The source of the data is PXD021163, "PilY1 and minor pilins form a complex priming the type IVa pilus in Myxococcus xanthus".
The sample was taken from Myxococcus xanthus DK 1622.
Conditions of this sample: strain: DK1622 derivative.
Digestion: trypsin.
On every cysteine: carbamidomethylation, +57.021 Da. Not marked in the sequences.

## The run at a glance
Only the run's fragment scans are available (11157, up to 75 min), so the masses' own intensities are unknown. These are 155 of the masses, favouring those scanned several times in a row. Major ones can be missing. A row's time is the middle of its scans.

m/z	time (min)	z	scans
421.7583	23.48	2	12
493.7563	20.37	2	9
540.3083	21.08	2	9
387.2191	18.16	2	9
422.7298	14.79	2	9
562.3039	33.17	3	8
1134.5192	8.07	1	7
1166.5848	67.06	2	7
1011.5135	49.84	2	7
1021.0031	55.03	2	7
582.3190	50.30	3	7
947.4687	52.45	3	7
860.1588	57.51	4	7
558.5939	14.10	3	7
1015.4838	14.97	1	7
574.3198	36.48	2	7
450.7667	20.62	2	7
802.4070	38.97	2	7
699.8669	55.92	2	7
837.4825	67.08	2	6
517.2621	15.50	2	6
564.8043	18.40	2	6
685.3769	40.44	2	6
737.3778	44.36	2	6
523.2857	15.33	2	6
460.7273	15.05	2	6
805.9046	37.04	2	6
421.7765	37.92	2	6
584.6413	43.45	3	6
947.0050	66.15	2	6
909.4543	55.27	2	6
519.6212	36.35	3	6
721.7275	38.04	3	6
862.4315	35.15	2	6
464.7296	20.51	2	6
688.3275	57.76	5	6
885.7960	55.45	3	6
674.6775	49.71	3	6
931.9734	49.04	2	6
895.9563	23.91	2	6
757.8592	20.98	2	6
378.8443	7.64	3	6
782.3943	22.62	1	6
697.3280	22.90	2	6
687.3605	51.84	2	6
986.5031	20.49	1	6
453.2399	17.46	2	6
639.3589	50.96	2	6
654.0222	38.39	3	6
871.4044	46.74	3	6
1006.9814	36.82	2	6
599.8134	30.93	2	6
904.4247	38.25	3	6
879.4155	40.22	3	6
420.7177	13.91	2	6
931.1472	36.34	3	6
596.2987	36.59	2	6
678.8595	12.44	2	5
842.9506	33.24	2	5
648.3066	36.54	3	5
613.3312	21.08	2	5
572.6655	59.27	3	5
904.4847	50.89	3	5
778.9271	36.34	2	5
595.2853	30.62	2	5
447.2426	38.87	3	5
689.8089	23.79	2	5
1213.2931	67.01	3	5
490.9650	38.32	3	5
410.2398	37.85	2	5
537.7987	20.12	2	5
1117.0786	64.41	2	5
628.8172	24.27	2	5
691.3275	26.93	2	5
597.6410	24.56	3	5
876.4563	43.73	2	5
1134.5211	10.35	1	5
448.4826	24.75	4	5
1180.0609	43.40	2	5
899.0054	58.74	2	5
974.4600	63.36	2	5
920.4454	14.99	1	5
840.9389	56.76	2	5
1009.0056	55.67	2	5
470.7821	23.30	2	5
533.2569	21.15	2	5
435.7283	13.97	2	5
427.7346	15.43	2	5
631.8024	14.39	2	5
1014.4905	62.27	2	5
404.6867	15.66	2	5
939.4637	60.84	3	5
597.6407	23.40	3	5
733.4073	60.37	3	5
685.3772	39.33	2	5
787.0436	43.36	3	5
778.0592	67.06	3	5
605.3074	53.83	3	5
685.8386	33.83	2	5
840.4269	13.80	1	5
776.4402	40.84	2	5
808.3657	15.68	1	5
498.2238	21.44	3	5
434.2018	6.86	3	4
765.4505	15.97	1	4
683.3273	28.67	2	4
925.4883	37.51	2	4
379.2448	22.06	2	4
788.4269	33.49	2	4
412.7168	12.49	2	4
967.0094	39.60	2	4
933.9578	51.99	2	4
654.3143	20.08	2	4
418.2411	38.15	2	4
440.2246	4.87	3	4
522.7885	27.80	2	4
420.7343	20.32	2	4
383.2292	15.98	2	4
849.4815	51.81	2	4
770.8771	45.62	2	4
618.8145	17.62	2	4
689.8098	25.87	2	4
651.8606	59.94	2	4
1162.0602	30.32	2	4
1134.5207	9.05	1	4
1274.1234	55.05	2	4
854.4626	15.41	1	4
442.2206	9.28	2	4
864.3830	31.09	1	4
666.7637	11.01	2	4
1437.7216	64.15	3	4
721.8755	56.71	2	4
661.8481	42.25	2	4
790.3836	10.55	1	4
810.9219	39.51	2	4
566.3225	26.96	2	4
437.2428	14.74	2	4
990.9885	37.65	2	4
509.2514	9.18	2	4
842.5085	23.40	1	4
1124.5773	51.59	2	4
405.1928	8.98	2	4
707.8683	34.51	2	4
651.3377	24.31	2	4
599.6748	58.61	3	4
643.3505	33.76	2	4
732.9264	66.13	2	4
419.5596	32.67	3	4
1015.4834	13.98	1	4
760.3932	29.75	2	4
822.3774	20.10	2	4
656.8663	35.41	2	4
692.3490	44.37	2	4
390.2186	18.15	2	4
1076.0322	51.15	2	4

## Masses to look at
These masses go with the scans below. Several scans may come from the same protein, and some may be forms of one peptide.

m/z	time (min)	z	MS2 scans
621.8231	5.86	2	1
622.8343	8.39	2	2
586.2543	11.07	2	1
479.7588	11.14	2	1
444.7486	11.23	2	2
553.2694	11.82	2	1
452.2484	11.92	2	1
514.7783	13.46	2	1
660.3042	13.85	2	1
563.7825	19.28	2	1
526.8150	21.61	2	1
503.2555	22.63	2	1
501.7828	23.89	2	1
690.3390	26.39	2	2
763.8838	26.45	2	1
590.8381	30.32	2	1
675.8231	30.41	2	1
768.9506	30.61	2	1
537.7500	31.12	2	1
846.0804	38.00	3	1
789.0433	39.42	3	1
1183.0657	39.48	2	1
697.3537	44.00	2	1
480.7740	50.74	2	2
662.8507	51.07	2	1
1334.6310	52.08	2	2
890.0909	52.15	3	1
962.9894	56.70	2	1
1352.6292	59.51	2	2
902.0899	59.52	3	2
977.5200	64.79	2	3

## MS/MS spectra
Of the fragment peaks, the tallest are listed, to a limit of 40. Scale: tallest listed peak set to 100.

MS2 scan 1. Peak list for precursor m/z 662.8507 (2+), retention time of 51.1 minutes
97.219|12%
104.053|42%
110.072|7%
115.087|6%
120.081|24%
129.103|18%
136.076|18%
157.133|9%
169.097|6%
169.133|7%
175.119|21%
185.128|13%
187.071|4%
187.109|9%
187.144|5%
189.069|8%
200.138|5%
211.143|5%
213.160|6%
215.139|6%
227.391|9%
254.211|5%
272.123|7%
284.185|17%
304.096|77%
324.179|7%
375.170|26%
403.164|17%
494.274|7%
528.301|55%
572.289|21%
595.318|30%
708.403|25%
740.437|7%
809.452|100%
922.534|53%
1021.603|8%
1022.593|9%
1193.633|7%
Proposed peptide: MGDVLTITAFTR, probability 99%
Protein: ABC transporter, permease protein (MXAN_2429, Q1D9M4)
Matched peaks:
104.053: immonium M
120.081: immonium F
175.119: y1
187.144: int(LT-28)
189.069: b2
213.160: int(VL)
215.139: int(LT)
272.123: int(GDV)
304.096: b3
375.170: a4
403.164: b4
494.274: y4
595.318: y5
708.403: y6
809.452: y7
922.534: y8
1021.603: y9

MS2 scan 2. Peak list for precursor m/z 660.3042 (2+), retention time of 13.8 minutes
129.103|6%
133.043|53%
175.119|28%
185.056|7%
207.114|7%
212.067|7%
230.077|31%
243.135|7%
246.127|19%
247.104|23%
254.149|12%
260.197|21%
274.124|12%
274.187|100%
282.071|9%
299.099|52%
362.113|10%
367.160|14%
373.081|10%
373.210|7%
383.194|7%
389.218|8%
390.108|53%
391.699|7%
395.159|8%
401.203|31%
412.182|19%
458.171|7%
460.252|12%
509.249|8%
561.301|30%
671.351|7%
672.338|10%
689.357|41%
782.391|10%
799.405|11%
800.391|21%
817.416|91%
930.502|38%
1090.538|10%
Proposed peptide: DNCIQQTADVR, probability 99%
Protein: Uncharacterized protein (MXAN_3776, Q1D5W5)
Matched peaks:
133.043: immonium C(cam)
175.119: y1
212.067: b2-18
230.077: b2
246.127: int(CI-28)
274.124: int(CI)
274.187: y2
362.113: a3
373.081: b3-17
389.218: y3
390.108: b3
460.252: y4
561.301: y5
671.351: y6-18
672.338: y6-17
689.357: y6
799.405: y7-18
800.391: y7-17
817.416: y7
930.502: y8
1090.538: y9

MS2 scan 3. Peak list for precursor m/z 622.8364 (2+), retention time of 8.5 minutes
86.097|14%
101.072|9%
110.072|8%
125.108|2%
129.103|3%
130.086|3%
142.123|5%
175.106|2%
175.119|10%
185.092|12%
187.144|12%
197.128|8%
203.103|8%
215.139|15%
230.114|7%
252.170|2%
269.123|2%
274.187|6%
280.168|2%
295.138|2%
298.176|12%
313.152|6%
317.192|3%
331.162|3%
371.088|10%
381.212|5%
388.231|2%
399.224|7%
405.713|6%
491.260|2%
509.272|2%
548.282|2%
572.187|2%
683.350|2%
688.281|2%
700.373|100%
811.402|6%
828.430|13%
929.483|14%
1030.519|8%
Proposed peptide: LTTTQPNTAAAR, probability 99%
Protein: Uncharacterized protein (MXAN_3767, Q1D5X4)
Matched peaks:
86.097: immonium L/I
101.072: immonium Q
175.106: int(TT-28)
175.119: y1
185.092: int(TT-18)
187.144: a2
197.128: b2-18
203.103: int(TT)
215.139: b2
230.114: int(TQ)
295.138: int(PNT-18)
298.176: b3-18
313.152: int(PNT)
317.192: y3
331.162: int(TTQ)
388.231: y4
399.224: b4-18
405.713: y8-18^2
683.350: y7-17
700.373: y7
811.402: y8-17
828.430: y8
929.483: y9
1030.519: y10

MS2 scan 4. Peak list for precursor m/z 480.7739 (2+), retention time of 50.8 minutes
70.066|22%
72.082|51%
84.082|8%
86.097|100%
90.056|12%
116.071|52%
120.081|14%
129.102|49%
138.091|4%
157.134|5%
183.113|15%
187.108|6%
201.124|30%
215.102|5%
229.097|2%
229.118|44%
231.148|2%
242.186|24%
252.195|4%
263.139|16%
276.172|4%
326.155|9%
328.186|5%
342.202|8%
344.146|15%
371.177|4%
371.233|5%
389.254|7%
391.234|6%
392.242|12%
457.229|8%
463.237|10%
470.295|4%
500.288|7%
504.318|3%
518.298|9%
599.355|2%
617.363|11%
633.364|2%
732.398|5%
Proposed peptide: LDVELKFP, probability 99%
Protein: Uncharacterized protein (MXAN_2462, Q1D9J1)
Matched peaks:
70.066: immonium P
72.082: immonium V
84.082: immonium K-17
86.097: immonium L/I
116.071: y1
120.081: immonium F
187.108: int(DV-28)
201.124: a2
215.102: int(DV)
229.118: b2
242.186: int(LK)
263.139: y2
276.172: int(KF)
328.186: b3
342.202: int(VEL)
344.146: int(DVE)
389.254: int(LKF)
391.234: y3
457.229: b4
470.295: int(VELK)
504.318: y4
518.298: int(ELKF)
633.364: y5

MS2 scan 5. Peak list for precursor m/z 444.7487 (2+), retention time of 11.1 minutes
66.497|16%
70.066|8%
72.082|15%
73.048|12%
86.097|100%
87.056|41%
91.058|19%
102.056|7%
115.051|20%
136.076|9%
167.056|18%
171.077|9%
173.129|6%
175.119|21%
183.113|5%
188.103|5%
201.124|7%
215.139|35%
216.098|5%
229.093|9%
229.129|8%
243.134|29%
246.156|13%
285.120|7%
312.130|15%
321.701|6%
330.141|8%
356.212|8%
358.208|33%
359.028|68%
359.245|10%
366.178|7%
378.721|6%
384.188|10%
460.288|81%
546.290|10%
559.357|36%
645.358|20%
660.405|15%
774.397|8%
Proposed peptide: GGNTVTIAR, probability 99%
Protein: Uncharacterized protein (MXAN_3776, Q1D5W5)
Matched peaks:
72.082: immonium V
86.097: immonium L/I
87.056: a2
115.051: b2
173.129: int(TV-28)
175.119: y1
183.113: int(TV-18)
188.103: int(NT-28)
201.124: int(TV)
215.139: int(TI)
216.098: int(NT)
229.093: b3
229.129: y2-17
246.156: y2
312.130: b4-18
321.701: y6-18^2
330.141: b4
378.721: y7-18^2
460.288: y4
559.357: y5
660.405: y6

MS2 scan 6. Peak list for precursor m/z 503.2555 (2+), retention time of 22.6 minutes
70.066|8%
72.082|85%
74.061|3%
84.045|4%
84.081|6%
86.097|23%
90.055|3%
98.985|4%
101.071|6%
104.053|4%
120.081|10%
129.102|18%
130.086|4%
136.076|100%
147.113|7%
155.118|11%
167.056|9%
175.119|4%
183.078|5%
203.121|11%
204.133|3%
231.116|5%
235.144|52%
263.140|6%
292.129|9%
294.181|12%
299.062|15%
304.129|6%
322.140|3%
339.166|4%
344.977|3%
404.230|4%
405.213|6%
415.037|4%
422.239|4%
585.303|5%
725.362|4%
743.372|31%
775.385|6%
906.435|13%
Proposed peptide: VYGTYQFK, probability 99%
Protein: ABC transporter, permease protein (MXAN_2429, Q1D9M4)
Matched peaks:
72.082: immonium V
74.061: immonium T
84.045: immonium Q-17
84.081: immonium K-17
101.071: immonium Q
120.081: immonium F
129.102: y1-18
130.086: y1-17
136.076: immonium Y
147.113: y1
235.144: a2
263.140: b2
292.129: int(YQ)
294.181: y2
304.129: int(YGT-18)
322.140: int(YGT)
404.230: y3-18
405.213: y3-17
422.239: y3
585.303: y4
725.362: y6-18
743.372: y6
906.435: y7

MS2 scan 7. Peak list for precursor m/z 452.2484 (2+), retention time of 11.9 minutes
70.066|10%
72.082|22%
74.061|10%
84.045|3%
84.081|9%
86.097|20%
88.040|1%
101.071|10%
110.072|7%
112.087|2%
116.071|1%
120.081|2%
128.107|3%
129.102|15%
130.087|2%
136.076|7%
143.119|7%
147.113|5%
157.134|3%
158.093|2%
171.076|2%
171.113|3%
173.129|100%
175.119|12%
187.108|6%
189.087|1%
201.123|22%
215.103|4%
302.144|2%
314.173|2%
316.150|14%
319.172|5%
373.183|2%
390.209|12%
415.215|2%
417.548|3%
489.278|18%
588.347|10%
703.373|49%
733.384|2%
Proposed peptide: TVDVVAGSR, probability 99%
Protein: Serine/threonine protein kinase (MXAN_4700, Q1D3A7)
Matched peaks:
72.082: immonium V
74.061: a1
88.040: immonium D
112.087: immonium R-17
143.119: int(VA-28)
158.093: y1-17
171.113: int(VA)
173.129: a2
175.119: y1
187.108: int(VD-28)
201.123: b2
215.103: int(VD)
302.144: y3-17
314.173: int(VDV)
316.150: b3
319.172: y3
373.183: y4-17
390.209: y4
415.215: b4
489.278: y5
588.347: y6
703.373: y7

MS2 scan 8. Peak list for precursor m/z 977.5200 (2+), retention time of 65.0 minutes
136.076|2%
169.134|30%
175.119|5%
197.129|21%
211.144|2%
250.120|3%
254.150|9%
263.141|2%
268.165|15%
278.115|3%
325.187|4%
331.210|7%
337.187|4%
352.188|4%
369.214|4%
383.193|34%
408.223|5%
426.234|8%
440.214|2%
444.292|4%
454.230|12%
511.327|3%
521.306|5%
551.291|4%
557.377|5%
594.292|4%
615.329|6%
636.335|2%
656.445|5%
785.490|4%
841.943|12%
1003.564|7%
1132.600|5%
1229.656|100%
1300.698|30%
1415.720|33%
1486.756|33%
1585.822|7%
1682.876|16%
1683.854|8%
Proposed peptide: GTLPVADAPESMEVLLGVR, probability 99%
Protein: OmpA domain protein (MXAN_5042, Q1D2C6)
Matched peaks:
169.134: int(PV-28)
175.119: y1
197.129: int(PV)
211.144: int(LP)
254.150: b3-18
268.165: int(PVA)
331.210: y3
369.214: b4
383.193: int(PVAD)
444.292: y4
454.230: int(PVADA)
521.306: b6-18
557.377: y5
615.329: y11^2
636.335: b7-18
656.445: y6
785.490: y7
841.943: y16^2
1003.564: y9
1132.600: y10
1229.656: y11
1300.698: y12
1415.720: y13
1486.756: y14
1585.822: y15
1682.876: y16

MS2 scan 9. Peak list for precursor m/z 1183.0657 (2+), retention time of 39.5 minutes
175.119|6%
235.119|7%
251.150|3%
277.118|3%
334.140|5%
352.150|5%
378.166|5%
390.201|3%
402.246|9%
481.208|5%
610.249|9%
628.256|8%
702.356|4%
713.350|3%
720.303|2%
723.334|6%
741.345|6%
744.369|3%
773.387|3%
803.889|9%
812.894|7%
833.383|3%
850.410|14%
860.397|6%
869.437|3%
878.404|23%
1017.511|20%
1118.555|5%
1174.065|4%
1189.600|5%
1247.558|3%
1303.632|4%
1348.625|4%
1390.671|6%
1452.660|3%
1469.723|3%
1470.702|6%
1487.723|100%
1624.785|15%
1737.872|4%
Proposed peptide: SYTFELHPSNATPFAGNEGAVR, probability 99%
Protein: Uncharacterized protein (MXAN_2462, Q1D9J1)
Matched peaks:
175.119: y1
235.119: int(HP)
251.150: int(LH)
277.118: int(FE)
334.140: b3-18
352.150: b3
378.166: int(TFE)
390.201: int(FEL)
402.246: y4
481.208: b4-18
610.249: b5-18
628.256: b5
702.356: y7
713.350: a6
723.334: b13^2
741.345: b6
744.369: y15^2
773.387: y8
803.889: y16-18^2
812.894: y16^2
850.410: a7
860.397: b7-18
869.437: y17^2
878.404: b7
1017.511: y10
1118.555: y11
1174.065: parent-18^2
1189.600: y12
1247.558: b11
1303.632: y13
1348.625: b12
1390.671: y14
1469.723: y15-18
1470.702: y15-17
1487.723: y15
1624.785: y16
1737.872: y17

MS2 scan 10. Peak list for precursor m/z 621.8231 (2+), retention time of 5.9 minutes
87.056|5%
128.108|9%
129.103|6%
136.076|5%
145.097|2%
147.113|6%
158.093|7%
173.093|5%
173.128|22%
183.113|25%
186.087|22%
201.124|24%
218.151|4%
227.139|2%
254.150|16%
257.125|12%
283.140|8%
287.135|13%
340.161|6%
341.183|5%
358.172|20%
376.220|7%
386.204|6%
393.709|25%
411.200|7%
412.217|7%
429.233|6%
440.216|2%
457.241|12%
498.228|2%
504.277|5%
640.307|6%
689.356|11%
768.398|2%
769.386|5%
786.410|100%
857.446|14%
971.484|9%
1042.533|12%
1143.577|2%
Proposed peptide: VTANAPGQQSAAK, probability 99%
Protein: Serine/threonine protein kinase (MXAN_4700, Q1D3A7)
Matched peaks:
87.056: immonium N
129.103: y1-18
145.097: int(TA-28)
147.113: y1
158.093: int(AN-28)
173.093: int(TA)
173.128: a2
183.113: b2-18
186.087: int(AN)
201.124: b2
218.151: y2
254.150: b3-18
257.125: int(QQ)
283.140: int(NAP)
287.135: int(TAN)
340.161: int(NAPG)
358.172: int(TANA)
376.220: y4
386.204: b4
393.709: y8^2
411.200: int(PGQQ)
429.233: y9^2
440.216: b5-17
457.241: b5
498.228: int(PGQQS)
504.277: y5
689.356: y7
768.398: y8-18
769.386: y8-17
786.410: y8
857.446: y9
971.484: y10
1042.533: y11
1143.577: y12

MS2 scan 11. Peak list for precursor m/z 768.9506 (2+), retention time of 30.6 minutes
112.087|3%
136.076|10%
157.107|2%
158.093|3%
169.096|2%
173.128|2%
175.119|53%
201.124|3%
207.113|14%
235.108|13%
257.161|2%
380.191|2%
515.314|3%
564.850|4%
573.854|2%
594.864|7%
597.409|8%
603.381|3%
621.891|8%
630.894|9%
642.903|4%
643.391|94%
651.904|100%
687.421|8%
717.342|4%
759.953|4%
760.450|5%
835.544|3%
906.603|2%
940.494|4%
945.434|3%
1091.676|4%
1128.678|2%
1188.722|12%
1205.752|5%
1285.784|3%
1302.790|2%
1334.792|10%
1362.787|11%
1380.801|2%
Proposed peptide: YAPPGQAVRPLLVR, probability 90%
Protein: Uncharacterized protein (MXAN_2462, Q1D9J1)
Matched peaks:
112.087: immonium R-17
136.076: immonium Y
157.107: y1-18
158.093: y1-17
169.096: int(AP)
175.119: y1
207.113: a2
235.108: b2
257.161: y2-17
380.191: int(PPGQ)
594.864: y11-17^2
597.409: y5
603.381: y11^2
643.391: y12-17^2
651.904: y12^2
687.421: y13^2
759.953: parent-18^2
760.450: parent-17^2
835.544: y7-17
940.494: b9
1091.676: y10-17
1188.722: y11-17
1205.752: y11
1285.784: y12-17
1302.790: y12
1334.792: a13
1362.787: b13

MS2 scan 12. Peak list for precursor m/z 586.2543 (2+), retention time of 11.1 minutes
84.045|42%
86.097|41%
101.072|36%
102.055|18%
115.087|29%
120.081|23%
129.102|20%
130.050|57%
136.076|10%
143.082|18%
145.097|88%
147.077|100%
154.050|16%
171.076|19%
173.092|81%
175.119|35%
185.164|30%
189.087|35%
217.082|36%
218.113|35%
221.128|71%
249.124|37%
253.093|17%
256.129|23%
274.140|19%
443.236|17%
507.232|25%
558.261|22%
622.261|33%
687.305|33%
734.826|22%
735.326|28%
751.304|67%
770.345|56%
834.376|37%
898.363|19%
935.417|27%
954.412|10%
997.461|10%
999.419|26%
Proposed peptide: TATFEDAM[+15.9949]NR, probability 99%
Protein: Uncharacterized protein (MXAN_3776, Q1D5W5)
Matched peaks:
84.045: immonium E-18
102.055: immonium E
120.081: immonium F
145.097: a2
173.092: b2
175.119: y1
256.129: b3-18
274.140: b3
443.236: y4-64
507.232: y4
558.261: y5-64
622.261: y5
687.305: y6-64
751.304: y6
834.376: y7-64
898.363: y7
935.417: y8-64
999.419: y8

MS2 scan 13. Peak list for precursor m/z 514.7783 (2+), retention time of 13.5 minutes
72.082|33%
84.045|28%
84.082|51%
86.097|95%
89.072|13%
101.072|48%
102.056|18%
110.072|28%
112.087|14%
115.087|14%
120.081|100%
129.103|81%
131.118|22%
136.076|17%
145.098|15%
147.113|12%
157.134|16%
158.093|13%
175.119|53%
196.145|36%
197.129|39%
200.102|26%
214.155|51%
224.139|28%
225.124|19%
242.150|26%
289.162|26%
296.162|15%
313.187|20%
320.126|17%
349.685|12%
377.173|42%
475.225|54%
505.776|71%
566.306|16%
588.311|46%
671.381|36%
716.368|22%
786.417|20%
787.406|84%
Proposed peptide: QLAQIGENR, probability 99%
Protein: OmpA domain protein (MXAN_5042, Q1D2C6)
Matched peaks:
84.045: immonium E-18
86.097: immonium L/I
101.072: a1
102.056: immonium E
112.087: immonium R-17
158.093: y1-17
175.119: y1
200.102: int(AQ)
214.155: a2
224.139: b2-18
225.124: b2-17
242.150: b2
289.162: y2
296.162: b3-17
313.187: b3
349.685: y6-18^2
475.225: y4
505.776: parent-18^2
588.311: y5
716.368: y6
787.406: y7

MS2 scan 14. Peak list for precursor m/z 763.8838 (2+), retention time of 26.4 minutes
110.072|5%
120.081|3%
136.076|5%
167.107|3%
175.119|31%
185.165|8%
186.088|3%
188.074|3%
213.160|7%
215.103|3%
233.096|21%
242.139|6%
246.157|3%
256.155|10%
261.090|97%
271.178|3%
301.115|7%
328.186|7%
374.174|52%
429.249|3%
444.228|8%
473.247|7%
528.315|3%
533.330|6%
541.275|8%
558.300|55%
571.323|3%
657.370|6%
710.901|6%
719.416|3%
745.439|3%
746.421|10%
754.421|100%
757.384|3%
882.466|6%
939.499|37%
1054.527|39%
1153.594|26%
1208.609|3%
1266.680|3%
Proposed peptide: MEIVDGQPVPTGQR, probability 99%
Protein: ABC transporter, permease protein (MXAN_2429, Q1D9M4)
Matched peaks:
175.119: y1
185.165: int(IV-28)
186.088: int(GQ)
213.160: int(IV)
215.103: int(VD)
233.096: a2
261.090: b2
301.115: int(DGQ)
328.186: int(IVD)
374.174: b3
473.247: b4
541.275: y5-17
558.300: y5
657.370: y6
754.421: y7
939.499: y9
1054.527: y10
1153.594: y11
1266.680: y12

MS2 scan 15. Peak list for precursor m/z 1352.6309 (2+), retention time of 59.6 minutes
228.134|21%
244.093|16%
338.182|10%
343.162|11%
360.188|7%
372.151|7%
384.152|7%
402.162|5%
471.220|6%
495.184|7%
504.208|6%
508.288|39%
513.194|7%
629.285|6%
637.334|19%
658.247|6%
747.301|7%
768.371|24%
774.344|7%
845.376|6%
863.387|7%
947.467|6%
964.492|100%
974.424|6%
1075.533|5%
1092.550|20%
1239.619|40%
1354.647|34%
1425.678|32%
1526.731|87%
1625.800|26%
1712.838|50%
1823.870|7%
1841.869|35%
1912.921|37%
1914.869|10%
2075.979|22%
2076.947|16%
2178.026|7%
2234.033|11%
Proposed peptide: VQDQGTYAESVTADFQPVMEGLYR, probability 99%
Protein: Uncharacterized protein (MXAN_2462, Q1D9J1)
Matched peaks:
228.134: b2
244.093: int(QD)
338.182: y2
343.162: b3
372.151: int(QDQ)
402.162: int(DQGT)
471.220: b4
508.288: y4
629.285: b6
637.334: y5
768.371: y6
774.344: b7-18
845.376: b8-18
863.387: b8
947.467: y8-17
964.492: y8
974.424: b9-18
1075.533: y9-17
1092.550: y9
1239.619: y10
1354.647: y11
1425.678: y12
1526.731: y13
1625.800: y14
1712.838: y15
1823.870: y16-18
1841.869: y16
1912.921: y17
2075.979: y18
2234.033: y20

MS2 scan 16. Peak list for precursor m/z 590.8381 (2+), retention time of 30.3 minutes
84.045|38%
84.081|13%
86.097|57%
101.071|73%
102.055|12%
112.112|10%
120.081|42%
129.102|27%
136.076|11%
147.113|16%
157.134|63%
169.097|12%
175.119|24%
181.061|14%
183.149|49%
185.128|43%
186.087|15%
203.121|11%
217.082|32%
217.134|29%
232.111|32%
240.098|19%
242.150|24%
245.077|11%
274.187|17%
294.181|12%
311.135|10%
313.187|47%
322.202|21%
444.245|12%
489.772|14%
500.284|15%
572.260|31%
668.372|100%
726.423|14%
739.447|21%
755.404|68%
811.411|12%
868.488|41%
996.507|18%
Proposed peptide: ALQLSPAPEVR, probability 99%
Protein: TPR domain protein (MXAN_6052, Q1CZI6)
Matched peaks:
84.045: immonium E-18
86.097: immonium L/I
101.071: immonium Q
102.055: immonium E
157.134: a2
169.097: int(PA)
175.119: y1
185.128: b2
242.150: int(LQ)
274.187: y2
313.187: b3
489.772: y9-18^2
500.284: y4
668.372: y6
755.404: y7
868.488: y8

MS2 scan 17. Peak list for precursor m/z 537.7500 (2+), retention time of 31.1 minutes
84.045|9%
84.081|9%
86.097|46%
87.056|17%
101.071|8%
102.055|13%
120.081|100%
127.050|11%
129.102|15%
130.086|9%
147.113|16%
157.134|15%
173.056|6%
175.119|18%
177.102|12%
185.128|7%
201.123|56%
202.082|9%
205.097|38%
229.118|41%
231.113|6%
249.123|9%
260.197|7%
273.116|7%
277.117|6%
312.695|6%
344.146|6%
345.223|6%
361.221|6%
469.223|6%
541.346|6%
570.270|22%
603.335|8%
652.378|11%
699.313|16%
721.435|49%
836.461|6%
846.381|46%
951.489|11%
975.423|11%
Proposed peptide: VEFETYMR, probability 99%
Protein: Uncharacterized protein (MXAN_3776, Q1D5W5)
Matched peaks:
84.045: immonium E-18
102.055: immonium E
120.081: immonium F
175.119: y1
201.123: a2
229.118: b2
249.123: int(EF-28)
277.117: int(EF)
469.223: y3
570.270: y4
699.313: y5
846.381: y6
975.423: y7

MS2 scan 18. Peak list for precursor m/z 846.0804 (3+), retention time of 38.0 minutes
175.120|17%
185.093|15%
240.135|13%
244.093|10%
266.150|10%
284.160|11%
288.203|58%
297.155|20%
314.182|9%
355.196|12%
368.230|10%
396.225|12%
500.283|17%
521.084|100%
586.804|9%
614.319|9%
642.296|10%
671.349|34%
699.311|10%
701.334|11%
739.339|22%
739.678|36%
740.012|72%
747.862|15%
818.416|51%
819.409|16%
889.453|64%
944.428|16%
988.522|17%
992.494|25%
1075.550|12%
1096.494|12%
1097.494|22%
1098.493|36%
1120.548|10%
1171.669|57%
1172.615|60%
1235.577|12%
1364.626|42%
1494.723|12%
Proposed peptide: GGAGVYHGPPVQDEPSVAFGNPDLR, probability 99%
Protein: TonB family protein (MXAN_0856, Q1DE06)
Matched peaks:
175.120: y1
185.093: int(PS)
244.093: int(QD)
266.150: int(PSV-18)
284.160: int(PSV)
288.203: y2
355.196: int(PSVA)
500.283: y4
586.804: y11^2
614.319: y5
642.296: b7
671.349: y6
699.311: b8
818.416: y7
889.453: y8
988.522: y9
992.494: b11
1075.550: y10
1120.548: b12
1172.615: y11
1235.577: b13
1364.626: b14

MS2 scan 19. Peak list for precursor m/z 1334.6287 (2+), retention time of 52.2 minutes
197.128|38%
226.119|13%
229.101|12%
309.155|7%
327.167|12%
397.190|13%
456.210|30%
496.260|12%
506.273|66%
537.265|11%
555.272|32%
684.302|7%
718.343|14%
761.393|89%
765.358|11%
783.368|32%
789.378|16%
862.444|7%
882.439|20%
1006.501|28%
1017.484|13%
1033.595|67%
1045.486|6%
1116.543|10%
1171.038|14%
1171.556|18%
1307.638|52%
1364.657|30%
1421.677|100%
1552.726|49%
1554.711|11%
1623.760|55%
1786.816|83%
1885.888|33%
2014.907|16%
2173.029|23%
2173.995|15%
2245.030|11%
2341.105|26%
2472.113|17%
Proposed peptide: VPMPAGTEVYAMGGPGFGSTPGTPSFR, probability 99%
Protein: OmpA domain protein (MXAN_5042, Q1D2C6)
Matched peaks:
197.128: b2
226.119: int(PAG)
229.101: int(PM)
327.167: int(PAGT)
397.190: int(PMPA)
456.210: int(PAGTE)
496.260: b5
506.273: y4
761.393: y7
765.358: b8-18
783.368: b8
862.444: y8
882.439: b9
1006.501: y10
1045.486: b10
1116.543: b11
1171.038: y24^2
1307.638: y13
1364.657: y14
1421.677: y15
1552.726: y16
1623.760: y17
1786.816: y18
1885.888: y19
2014.907: y20
2173.029: y22
2341.105: y24
2472.113: y25

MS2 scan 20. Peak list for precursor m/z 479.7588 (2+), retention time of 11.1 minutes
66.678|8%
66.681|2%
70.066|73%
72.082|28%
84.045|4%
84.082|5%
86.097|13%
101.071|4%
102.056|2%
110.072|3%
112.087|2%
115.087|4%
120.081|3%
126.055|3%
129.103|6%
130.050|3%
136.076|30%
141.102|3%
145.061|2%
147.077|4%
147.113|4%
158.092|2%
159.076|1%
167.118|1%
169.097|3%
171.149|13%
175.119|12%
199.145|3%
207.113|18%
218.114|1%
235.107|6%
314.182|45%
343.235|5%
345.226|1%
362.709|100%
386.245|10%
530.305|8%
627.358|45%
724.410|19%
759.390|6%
Relative to scan 11, this peptide measures about 578.38 Da lighter. The peaks in common include that scan's b2 and y1. Moved by the same mass, divided by the ion's charge: scan 11's y11 to 627.358 (y6 here), y11^2 to 314.182 (y6^2 here), y12 to 724.410 (y7 here), y12^2 to 362.709 (y7^2 here).
Proposed peptide: YAPPGQAVR, probability 99%
Protein: Uncharacterized protein (MXAN_2462, Q1D9J1)
Matched peaks:
70.066: immonium P
72.082: immonium V
84.045: immonium Q-17
101.071: immonium Q
112.087: immonium R-17
136.076: immonium Y
141.102: int(AP-28)
158.092: y1-17
169.097: int(AP)
175.119: y1
207.113: a2
235.107: b2
314.182: y6^2
345.226: y3
362.709: y7^2
530.305: y5
627.358: y6
724.410: y7

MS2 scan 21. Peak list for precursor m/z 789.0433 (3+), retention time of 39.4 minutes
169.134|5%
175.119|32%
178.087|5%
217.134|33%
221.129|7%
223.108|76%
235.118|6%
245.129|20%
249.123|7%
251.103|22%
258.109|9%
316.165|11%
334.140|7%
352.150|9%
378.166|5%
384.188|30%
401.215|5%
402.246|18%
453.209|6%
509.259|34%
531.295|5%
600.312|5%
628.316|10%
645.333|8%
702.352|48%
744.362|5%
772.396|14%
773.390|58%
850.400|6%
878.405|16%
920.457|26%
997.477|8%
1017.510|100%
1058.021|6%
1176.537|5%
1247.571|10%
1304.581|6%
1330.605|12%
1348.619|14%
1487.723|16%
Same neutral mass as scan 9, in a different charge state and at about the same time. Shared peaks include that scan's b12, y1, y4, y7, y8, y10, y15 and y15^2.
Proposed peptide: SYTFELHPSNATPFAGNEGAVR, probability 99%
Protein: Uncharacterized protein (MXAN_2462, Q1D9J1)
Matched peaks:
175.119: y1
217.134: int(PF-28)
221.129: int(TF-28)
223.108: a2
235.118: int(HP)
245.129: int(PF)
249.123: int(TF)
251.103: b2
258.109: int(EGA)
316.165: int(PFA)
334.140: b3-18
352.150: b3
378.166: int(TFE)
384.188: int(NATP)
402.246: y4
509.259: y10^2
645.333: y6
702.352: y7
744.362: y15^2
773.390: y8
878.405: b7
920.457: y9
1017.510: y10
1058.021: y20^2
1176.537: b10
1247.571: b11
1330.605: b12-18
1348.619: b12
1487.723: y15

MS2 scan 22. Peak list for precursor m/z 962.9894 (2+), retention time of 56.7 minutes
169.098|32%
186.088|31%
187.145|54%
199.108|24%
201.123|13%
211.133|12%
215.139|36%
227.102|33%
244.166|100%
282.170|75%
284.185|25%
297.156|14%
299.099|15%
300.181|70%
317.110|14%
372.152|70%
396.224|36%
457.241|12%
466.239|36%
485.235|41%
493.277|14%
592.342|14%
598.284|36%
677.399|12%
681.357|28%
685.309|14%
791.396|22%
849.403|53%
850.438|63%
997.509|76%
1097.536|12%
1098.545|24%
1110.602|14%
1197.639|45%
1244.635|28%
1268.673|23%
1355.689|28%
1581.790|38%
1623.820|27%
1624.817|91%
Proposed peptide: TLEPESASLFGEVVAYGR, probability 99%
Protein: STAS domain-containing protein (MXAN_0670, Q1DEI5)
Matched peaks:
187.145: a2
215.139: b2
466.239: y4
791.396: y15^2
850.438: y8
997.509: y9
1110.602: y10
1197.639: y11
1268.673: y12
1355.689: y13
1581.790: y15

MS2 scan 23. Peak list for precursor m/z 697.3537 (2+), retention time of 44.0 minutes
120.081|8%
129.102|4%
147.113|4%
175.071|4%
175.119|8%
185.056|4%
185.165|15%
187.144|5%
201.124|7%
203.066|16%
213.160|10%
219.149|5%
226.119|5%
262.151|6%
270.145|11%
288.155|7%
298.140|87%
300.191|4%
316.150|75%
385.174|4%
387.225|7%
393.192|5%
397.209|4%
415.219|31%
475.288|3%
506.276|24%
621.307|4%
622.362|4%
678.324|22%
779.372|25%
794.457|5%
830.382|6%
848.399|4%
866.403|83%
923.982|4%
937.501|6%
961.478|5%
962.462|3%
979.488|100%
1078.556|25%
Proposed peptide: DSLVLSTGDLMSR, probability 99%
Protein: OmpA domain protein (MXAN_5042, Q1D2C6)
Matched peaks:
175.071: a2
175.119: y1
185.056: b2-18
185.165: int(LV-28)
201.124: int(SL)
203.066: b2
213.160: int(LV)
262.151: y2
288.155: a3
298.140: b3-18
300.191: int(SLV)
316.150: b3
387.225: a4
393.192: y3
397.209: b4-18
415.219: b4
506.276: y4
621.307: y5
678.324: y6
779.372: y7
848.399: y8-18
866.403: y8
961.478: y9-18
962.462: y9-17
979.488: y9
1078.556: y10

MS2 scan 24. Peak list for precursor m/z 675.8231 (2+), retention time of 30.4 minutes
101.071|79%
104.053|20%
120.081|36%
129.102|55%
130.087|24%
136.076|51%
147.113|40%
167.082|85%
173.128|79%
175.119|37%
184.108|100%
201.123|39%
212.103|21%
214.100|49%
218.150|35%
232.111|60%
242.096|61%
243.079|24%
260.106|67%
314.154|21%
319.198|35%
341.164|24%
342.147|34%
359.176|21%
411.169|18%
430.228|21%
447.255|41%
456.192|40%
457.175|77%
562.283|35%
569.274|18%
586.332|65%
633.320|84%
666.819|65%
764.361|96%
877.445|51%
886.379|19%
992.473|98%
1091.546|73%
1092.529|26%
Proposed peptide: QMVDLMADQTAK, probability 99%
Protein: ABC transporter, permease protein (MXAN_2429, Q1D9M4)
Matched peaks:
101.071: a1
104.053: immonium M
129.102: y1-18
130.087: y1-17
147.113: y1
201.123: y2-17
218.150: y2
232.111: a2
242.096: b2-18
243.079: b2-17
260.106: b2
319.198: y3
341.164: b3-18
342.147: b3-17
359.176: b3
430.228: y4-17
447.255: y4
456.192: b4-18
457.175: b4-17
562.283: y5
569.274: b5-18
633.320: y6
666.819: parent-18^2
764.361: y7
877.445: y8
886.379: b8-18
992.473: y9
1091.546: y10

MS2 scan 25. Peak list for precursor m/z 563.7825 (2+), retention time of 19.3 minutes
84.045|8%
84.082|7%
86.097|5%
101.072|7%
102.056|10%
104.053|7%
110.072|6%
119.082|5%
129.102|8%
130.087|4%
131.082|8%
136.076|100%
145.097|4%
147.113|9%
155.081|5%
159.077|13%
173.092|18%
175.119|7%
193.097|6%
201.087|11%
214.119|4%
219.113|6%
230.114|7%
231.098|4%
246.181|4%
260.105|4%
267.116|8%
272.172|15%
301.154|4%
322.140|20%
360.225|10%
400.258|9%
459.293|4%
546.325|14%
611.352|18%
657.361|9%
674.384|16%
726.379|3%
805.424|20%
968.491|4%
Proposed peptide: TGYMQSVNVK, probability 99%
Protein: ABC transporter, permease protein (MXAN_2429, Q1D9M4)
Matched peaks:
84.045: immonium Q-17
84.082: immonium K-17
101.072: immonium Q
104.053: immonium M
129.102: y1-18
130.087: y1-17
131.082: a2
136.076: immonium Y
147.113: y1
159.077: b2
214.119: int(VN)
246.181: y2
260.105: int(MQ)
301.154: int(SVN)
322.140: b3
360.225: y3
459.293: y4
546.325: y5
657.361: y6-17
674.384: y6
805.424: y7
968.491: y8

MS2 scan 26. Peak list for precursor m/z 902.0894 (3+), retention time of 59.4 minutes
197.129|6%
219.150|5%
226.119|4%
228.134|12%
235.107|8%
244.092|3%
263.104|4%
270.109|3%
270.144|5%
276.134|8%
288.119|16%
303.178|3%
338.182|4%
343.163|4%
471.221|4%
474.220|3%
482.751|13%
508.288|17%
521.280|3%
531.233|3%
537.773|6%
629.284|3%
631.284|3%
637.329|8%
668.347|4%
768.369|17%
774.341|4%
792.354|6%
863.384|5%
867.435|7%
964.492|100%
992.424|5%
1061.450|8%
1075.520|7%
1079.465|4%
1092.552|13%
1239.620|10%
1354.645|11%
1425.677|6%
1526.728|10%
Same neutral mass as scan 15, in a different charge state and at about the same time. Shared peaks include scan 15's y5, y6, y8, y9, y10, y11, y12 and y13.
Proposed peptide: VQDQGTYAESVTADFQPVMEGLYR, probability 99%
Protein: Uncharacterized protein (MXAN_2462, Q1D9J1)
Matched peaks:
197.129: int(PV)
226.119: int(QP)
228.134: b2
235.107: int(YA)
244.092: int(QD)
263.104: int(DF)
270.109: int(AES-18)
276.134: int(FQ)
288.119: int(AES)
338.182: y2
343.163: b3
471.221: b4
482.751: y8^2
508.288: y4
537.773: y9-18^2
629.284: b6
637.329: y5
768.369: y6
774.341: b7-18
792.354: b7
863.384: b8
867.435: y7
964.492: y8
992.424: b9
1061.450: b10-18
1075.520: y9-17
1079.465: b10
1092.552: y9
1239.620: y10
1354.645: y11
1425.677: y12
1526.728: y13

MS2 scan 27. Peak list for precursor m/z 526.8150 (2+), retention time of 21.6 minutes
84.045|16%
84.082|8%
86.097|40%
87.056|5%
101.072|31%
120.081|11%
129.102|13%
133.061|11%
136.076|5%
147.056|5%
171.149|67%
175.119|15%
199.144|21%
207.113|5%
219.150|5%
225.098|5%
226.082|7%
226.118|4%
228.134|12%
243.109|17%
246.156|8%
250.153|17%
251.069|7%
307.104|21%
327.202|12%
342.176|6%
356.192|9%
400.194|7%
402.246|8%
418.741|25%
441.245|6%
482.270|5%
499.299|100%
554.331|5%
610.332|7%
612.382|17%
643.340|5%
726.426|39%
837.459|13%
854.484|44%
Proposed peptide: VVQNLPGVAR, probability 99%
Protein: TonB family protein (MXAN_0856, Q1DE06)
Matched peaks:
84.045: immonium Q-17
86.097: immonium L/I
87.056: immonium N
101.072: immonium Q
171.149: a2
175.119: y1
199.144: b2
228.134: int(VQ)
243.109: int(QN)
246.156: y2
250.153: y5^2
327.202: b3
342.176: int(VQN)
356.192: int(QNL)
402.246: y4
441.245: b4
482.270: y5-17
499.299: y5
554.331: b5
612.382: y6
726.426: y7
837.459: y8-17
854.484: y8

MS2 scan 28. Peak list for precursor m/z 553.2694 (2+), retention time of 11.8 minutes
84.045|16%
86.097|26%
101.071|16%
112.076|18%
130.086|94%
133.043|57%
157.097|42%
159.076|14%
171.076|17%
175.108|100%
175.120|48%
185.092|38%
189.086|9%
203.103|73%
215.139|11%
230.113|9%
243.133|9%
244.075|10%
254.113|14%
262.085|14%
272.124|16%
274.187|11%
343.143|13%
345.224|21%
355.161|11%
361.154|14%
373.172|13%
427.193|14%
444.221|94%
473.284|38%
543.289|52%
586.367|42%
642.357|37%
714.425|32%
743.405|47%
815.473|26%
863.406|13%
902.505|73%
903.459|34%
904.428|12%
Proposed peptide: TTCTVVPGDR, probability 99%
Protein: Lipoprotein (MXAN_5632, Q1D0Q2)
Matched peaks:
133.043: immonium C(cam)
175.108: a2
175.120: y1
185.092: b2-18
203.103: b2
244.075: int(TC-18)
262.085: int(TC)
343.143: int(CTV-18)
361.154: int(CTV)
427.193: y4-17
444.221: y4
543.289: y5
642.357: y6
743.405: y7

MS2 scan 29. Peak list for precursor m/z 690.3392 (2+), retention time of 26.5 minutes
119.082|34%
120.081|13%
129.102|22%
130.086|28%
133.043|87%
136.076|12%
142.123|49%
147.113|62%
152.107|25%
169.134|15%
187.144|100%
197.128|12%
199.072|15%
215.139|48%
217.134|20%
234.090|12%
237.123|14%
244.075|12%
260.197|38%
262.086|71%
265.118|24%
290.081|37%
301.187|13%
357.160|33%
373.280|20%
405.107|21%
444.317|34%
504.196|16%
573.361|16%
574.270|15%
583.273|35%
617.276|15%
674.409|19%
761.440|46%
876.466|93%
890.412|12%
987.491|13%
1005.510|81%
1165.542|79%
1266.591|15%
Proposed peptide: LTCEDSTEALIK, probability 99%
Protein: Uncharacterized protein (MXAN_3776, Q1D5W5)
Matched peaks:
129.102: y1-18
130.086: y1-17
133.043: immonium C(cam)
147.113: y1
187.144: a2
197.128: b2-18
215.139: b2
234.090: int(TC-28)
244.075: int(TC-18)
260.197: y2
262.086: int(TC)
290.081: int(CE)
357.160: b3-18
373.280: y3
405.107: int(CED)
444.317: y4
573.361: y5
574.270: y10-18^2
583.273: y10^2
674.409: y6
761.440: y7
876.466: y8
987.491: y9-18
1005.510: y9
1165.542: y10
1266.591: y11

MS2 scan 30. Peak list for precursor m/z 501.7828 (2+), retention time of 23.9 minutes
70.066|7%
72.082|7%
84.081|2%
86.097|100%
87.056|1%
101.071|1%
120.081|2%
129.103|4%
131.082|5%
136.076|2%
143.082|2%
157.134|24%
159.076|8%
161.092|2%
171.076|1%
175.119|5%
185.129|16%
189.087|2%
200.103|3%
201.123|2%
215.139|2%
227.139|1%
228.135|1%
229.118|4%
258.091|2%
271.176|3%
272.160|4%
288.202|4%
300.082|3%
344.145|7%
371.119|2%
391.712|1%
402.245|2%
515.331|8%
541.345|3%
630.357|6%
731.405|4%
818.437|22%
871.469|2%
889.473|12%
Proposed peptide: IASTDLNLR, probability 99%
Protein: TonB family protein (MXAN_0856, Q1DE06)
Matched peaks:
86.097: immonium L/I
87.056: immonium N
131.082: int(AS-28)
157.134: a2
159.076: int(AS)
161.092: int(ST-28)
171.076: int(ST-18)
175.119: y1
185.129: b2
189.087: int(ST)
201.123: int(DL-28)
228.135: int(LN)
229.118: int(DL)
271.176: y2-17
272.160: b3
288.202: y2
402.245: y3
515.331: y4
630.357: y5
731.405: y6
818.437: y7
871.469: y8-18
889.473: y8

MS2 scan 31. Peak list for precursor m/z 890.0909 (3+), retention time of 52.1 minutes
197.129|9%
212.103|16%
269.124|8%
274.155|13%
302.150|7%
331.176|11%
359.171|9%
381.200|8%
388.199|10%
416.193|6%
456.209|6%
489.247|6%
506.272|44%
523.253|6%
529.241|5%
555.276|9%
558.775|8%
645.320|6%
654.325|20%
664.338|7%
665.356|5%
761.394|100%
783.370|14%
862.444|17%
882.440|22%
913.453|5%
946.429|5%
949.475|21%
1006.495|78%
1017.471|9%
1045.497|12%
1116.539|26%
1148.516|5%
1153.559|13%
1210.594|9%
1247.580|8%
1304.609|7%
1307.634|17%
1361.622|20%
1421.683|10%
Same neutral mass as scan 19, in a different charge state and at about the same time. Shared peaks include that scan's b10, b11, y4, y7, y8, y10, y13 and y15.
Proposed peptide: VPMPAGTEVYAMGGPGFGSTPGTPSFR, probability 98%
Protein: OmpA domain protein (MXAN_5042, Q1D2C6)
Matched peaks:
197.129: b2
212.103: int(GGP)
269.124: int(GGPG)
302.150: int(PGF)
359.171: int(GPGF)
381.200: y7^2
456.209: int(PAGTE)
489.247: y4-17
506.272: y4
555.276: int(PAGTEV)
645.320: y13-18^2
654.325: b7
664.338: y6
761.394: y7
783.370: b8
862.444: y8
882.440: b9
949.475: y9
1006.495: y10
1045.497: b10
1116.539: b11
1153.559: y11
1210.594: y12
1247.580: b12
1304.609: b13
1307.634: y13
1361.622: b14
1421.683: y15

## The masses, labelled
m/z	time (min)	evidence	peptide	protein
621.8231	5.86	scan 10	VTANAPGQQSAAK	Serine/threonine protein kinase (Q1D3A7)
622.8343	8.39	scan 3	LTTTQPNTAAAR	Uncharacterized protein (Q1D5X4)
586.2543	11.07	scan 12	TATFEDAM[+15.9949]NR	Uncharacterized protein (Q1D5W5)
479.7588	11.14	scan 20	YAPPGQAVR	Uncharacterized protein (Q1D9J1)
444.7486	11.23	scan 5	GGNTVTIAR	Uncharacterized protein (Q1D5W5)
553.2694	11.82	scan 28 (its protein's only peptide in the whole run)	TTCTVVPGDR	Lipoprotein (Q1D0Q2) (rests on one peptide)
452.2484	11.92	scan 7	TVDVVAGSR	Serine/threonine protein kinase (Q1D3A7)
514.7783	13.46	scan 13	QLAQIGENR	OmpA domain protein (Q1D2C6)
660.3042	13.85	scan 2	DNCIQQTADVR	Uncharacterized protein (Q1D5W5)
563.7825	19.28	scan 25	TGYMQSVNVK	ABC transporter, permease protein (Q1D9M4)
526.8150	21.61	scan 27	VVQNLPGVAR	TonB family protein (Q1DE06)
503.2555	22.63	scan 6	VYGTYQFK	ABC transporter, permease protein (Q1D9M4)
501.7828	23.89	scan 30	IASTDLNLR	TonB family protein (Q1DE06)
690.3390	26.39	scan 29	LTCEDSTEALIK	Uncharacterized protein (Q1D5W5)
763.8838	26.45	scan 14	MEIVDGQPVPTGQR	ABC transporter, permease protein (Q1D9M4)
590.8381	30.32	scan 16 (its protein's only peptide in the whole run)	ALQLSPAPEVR	TPR domain protein (Q1CZI6) (rests on one peptide)
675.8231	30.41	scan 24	QMVDLMADQTAK	ABC transporter, permease protein (Q1D9M4)
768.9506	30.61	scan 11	YAPPGQAVRPLLVR	Uncharacterized protein (Q1D9J1)
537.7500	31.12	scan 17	VEFETYMR	Uncharacterized protein (Q1D5W5)
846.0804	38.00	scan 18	GGAGVYHGPPVQDEPSVAFGNPDLR	TonB family protein (Q1DE06)
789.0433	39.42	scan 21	SYTFELHPSNATPFAGNEGAVR	Uncharacterized protein (Q1D9J1)
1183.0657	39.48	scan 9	SYTFELHPSNATPFAGNEGAVR	Uncharacterized protein (Q1D9J1)
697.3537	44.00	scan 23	DSLVLSTGDLMSR	OmpA domain protein (Q1D2C6)
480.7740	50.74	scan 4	LDVELKFP	Uncharacterized protein (Q1D9J1)
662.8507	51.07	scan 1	MGDVLTITAFTR	ABC transporter, permease protein (Q1D9M4)
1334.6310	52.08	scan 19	VPMPAGTEVYAMGGPGFGSTPGTPSFR	OmpA domain protein (Q1D2C6)
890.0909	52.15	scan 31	VPMPAGTEVYAMGGPGFGSTPGTPSFR	OmpA domain protein (Q1D2C6)
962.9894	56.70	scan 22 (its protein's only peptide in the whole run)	TLEPESASLFGEVVAYGR	STAS domain-containing protein (Q1DEI5) (rests on one peptide)
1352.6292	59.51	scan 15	VQDQGTYAESVTADFQPVMEGLYR	Uncharacterized protein (Q1D9J1)
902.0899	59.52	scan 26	VQDQGTYAESVTADFQPVMEGLYR	Uncharacterized protein (Q1D9J1)
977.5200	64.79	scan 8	GTLPVADAPESMEVLLGVR	OmpA domain protein (Q1D2C6)

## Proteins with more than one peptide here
- Scans 1, 6, 14, 24 and 25: 5 peptides of ABC transporter, permease protein (MXAN_2429, Q1D9M4). These scans cover residues 158-169, 243-256 and 375-404 of its 702 residues.
- Scans 2, 5, 12, 17 and 29: 5 peptides of Uncharacterized protein (MXAN_3776, Q1D5W5). These scans cover residues 58-69, 95-104, 122-140 and 153-161 of its 215 residues.
- Scans 4, 9, 11, 15, 20, 21 and 26: 5 peptides of Uncharacterized protein (MXAN_2462, Q1D9J1). These scans cover residues 139-160 and 248-293 of its 293 residues.
- Scans 7 and 10: 2 peptides of Serine/threonine protein kinase (MXAN_4700, Q1D3A7). These scans cover residues 668-689 of its 941 residues.
- Scans 8, 13, 19, 23 and 31: 4 peptides of OmpA domain protein (MXAN_5042, Q1D2C6). These scans cover residues 71-83, 272-317 and 503-511 of its 640 residues.
- Scans 18, 27 and 30: 3 peptides of TonB family protein (MXAN_0856, Q1DE06). These scans cover residues 264-273, 498-506 and 621-645 of its 871 residues.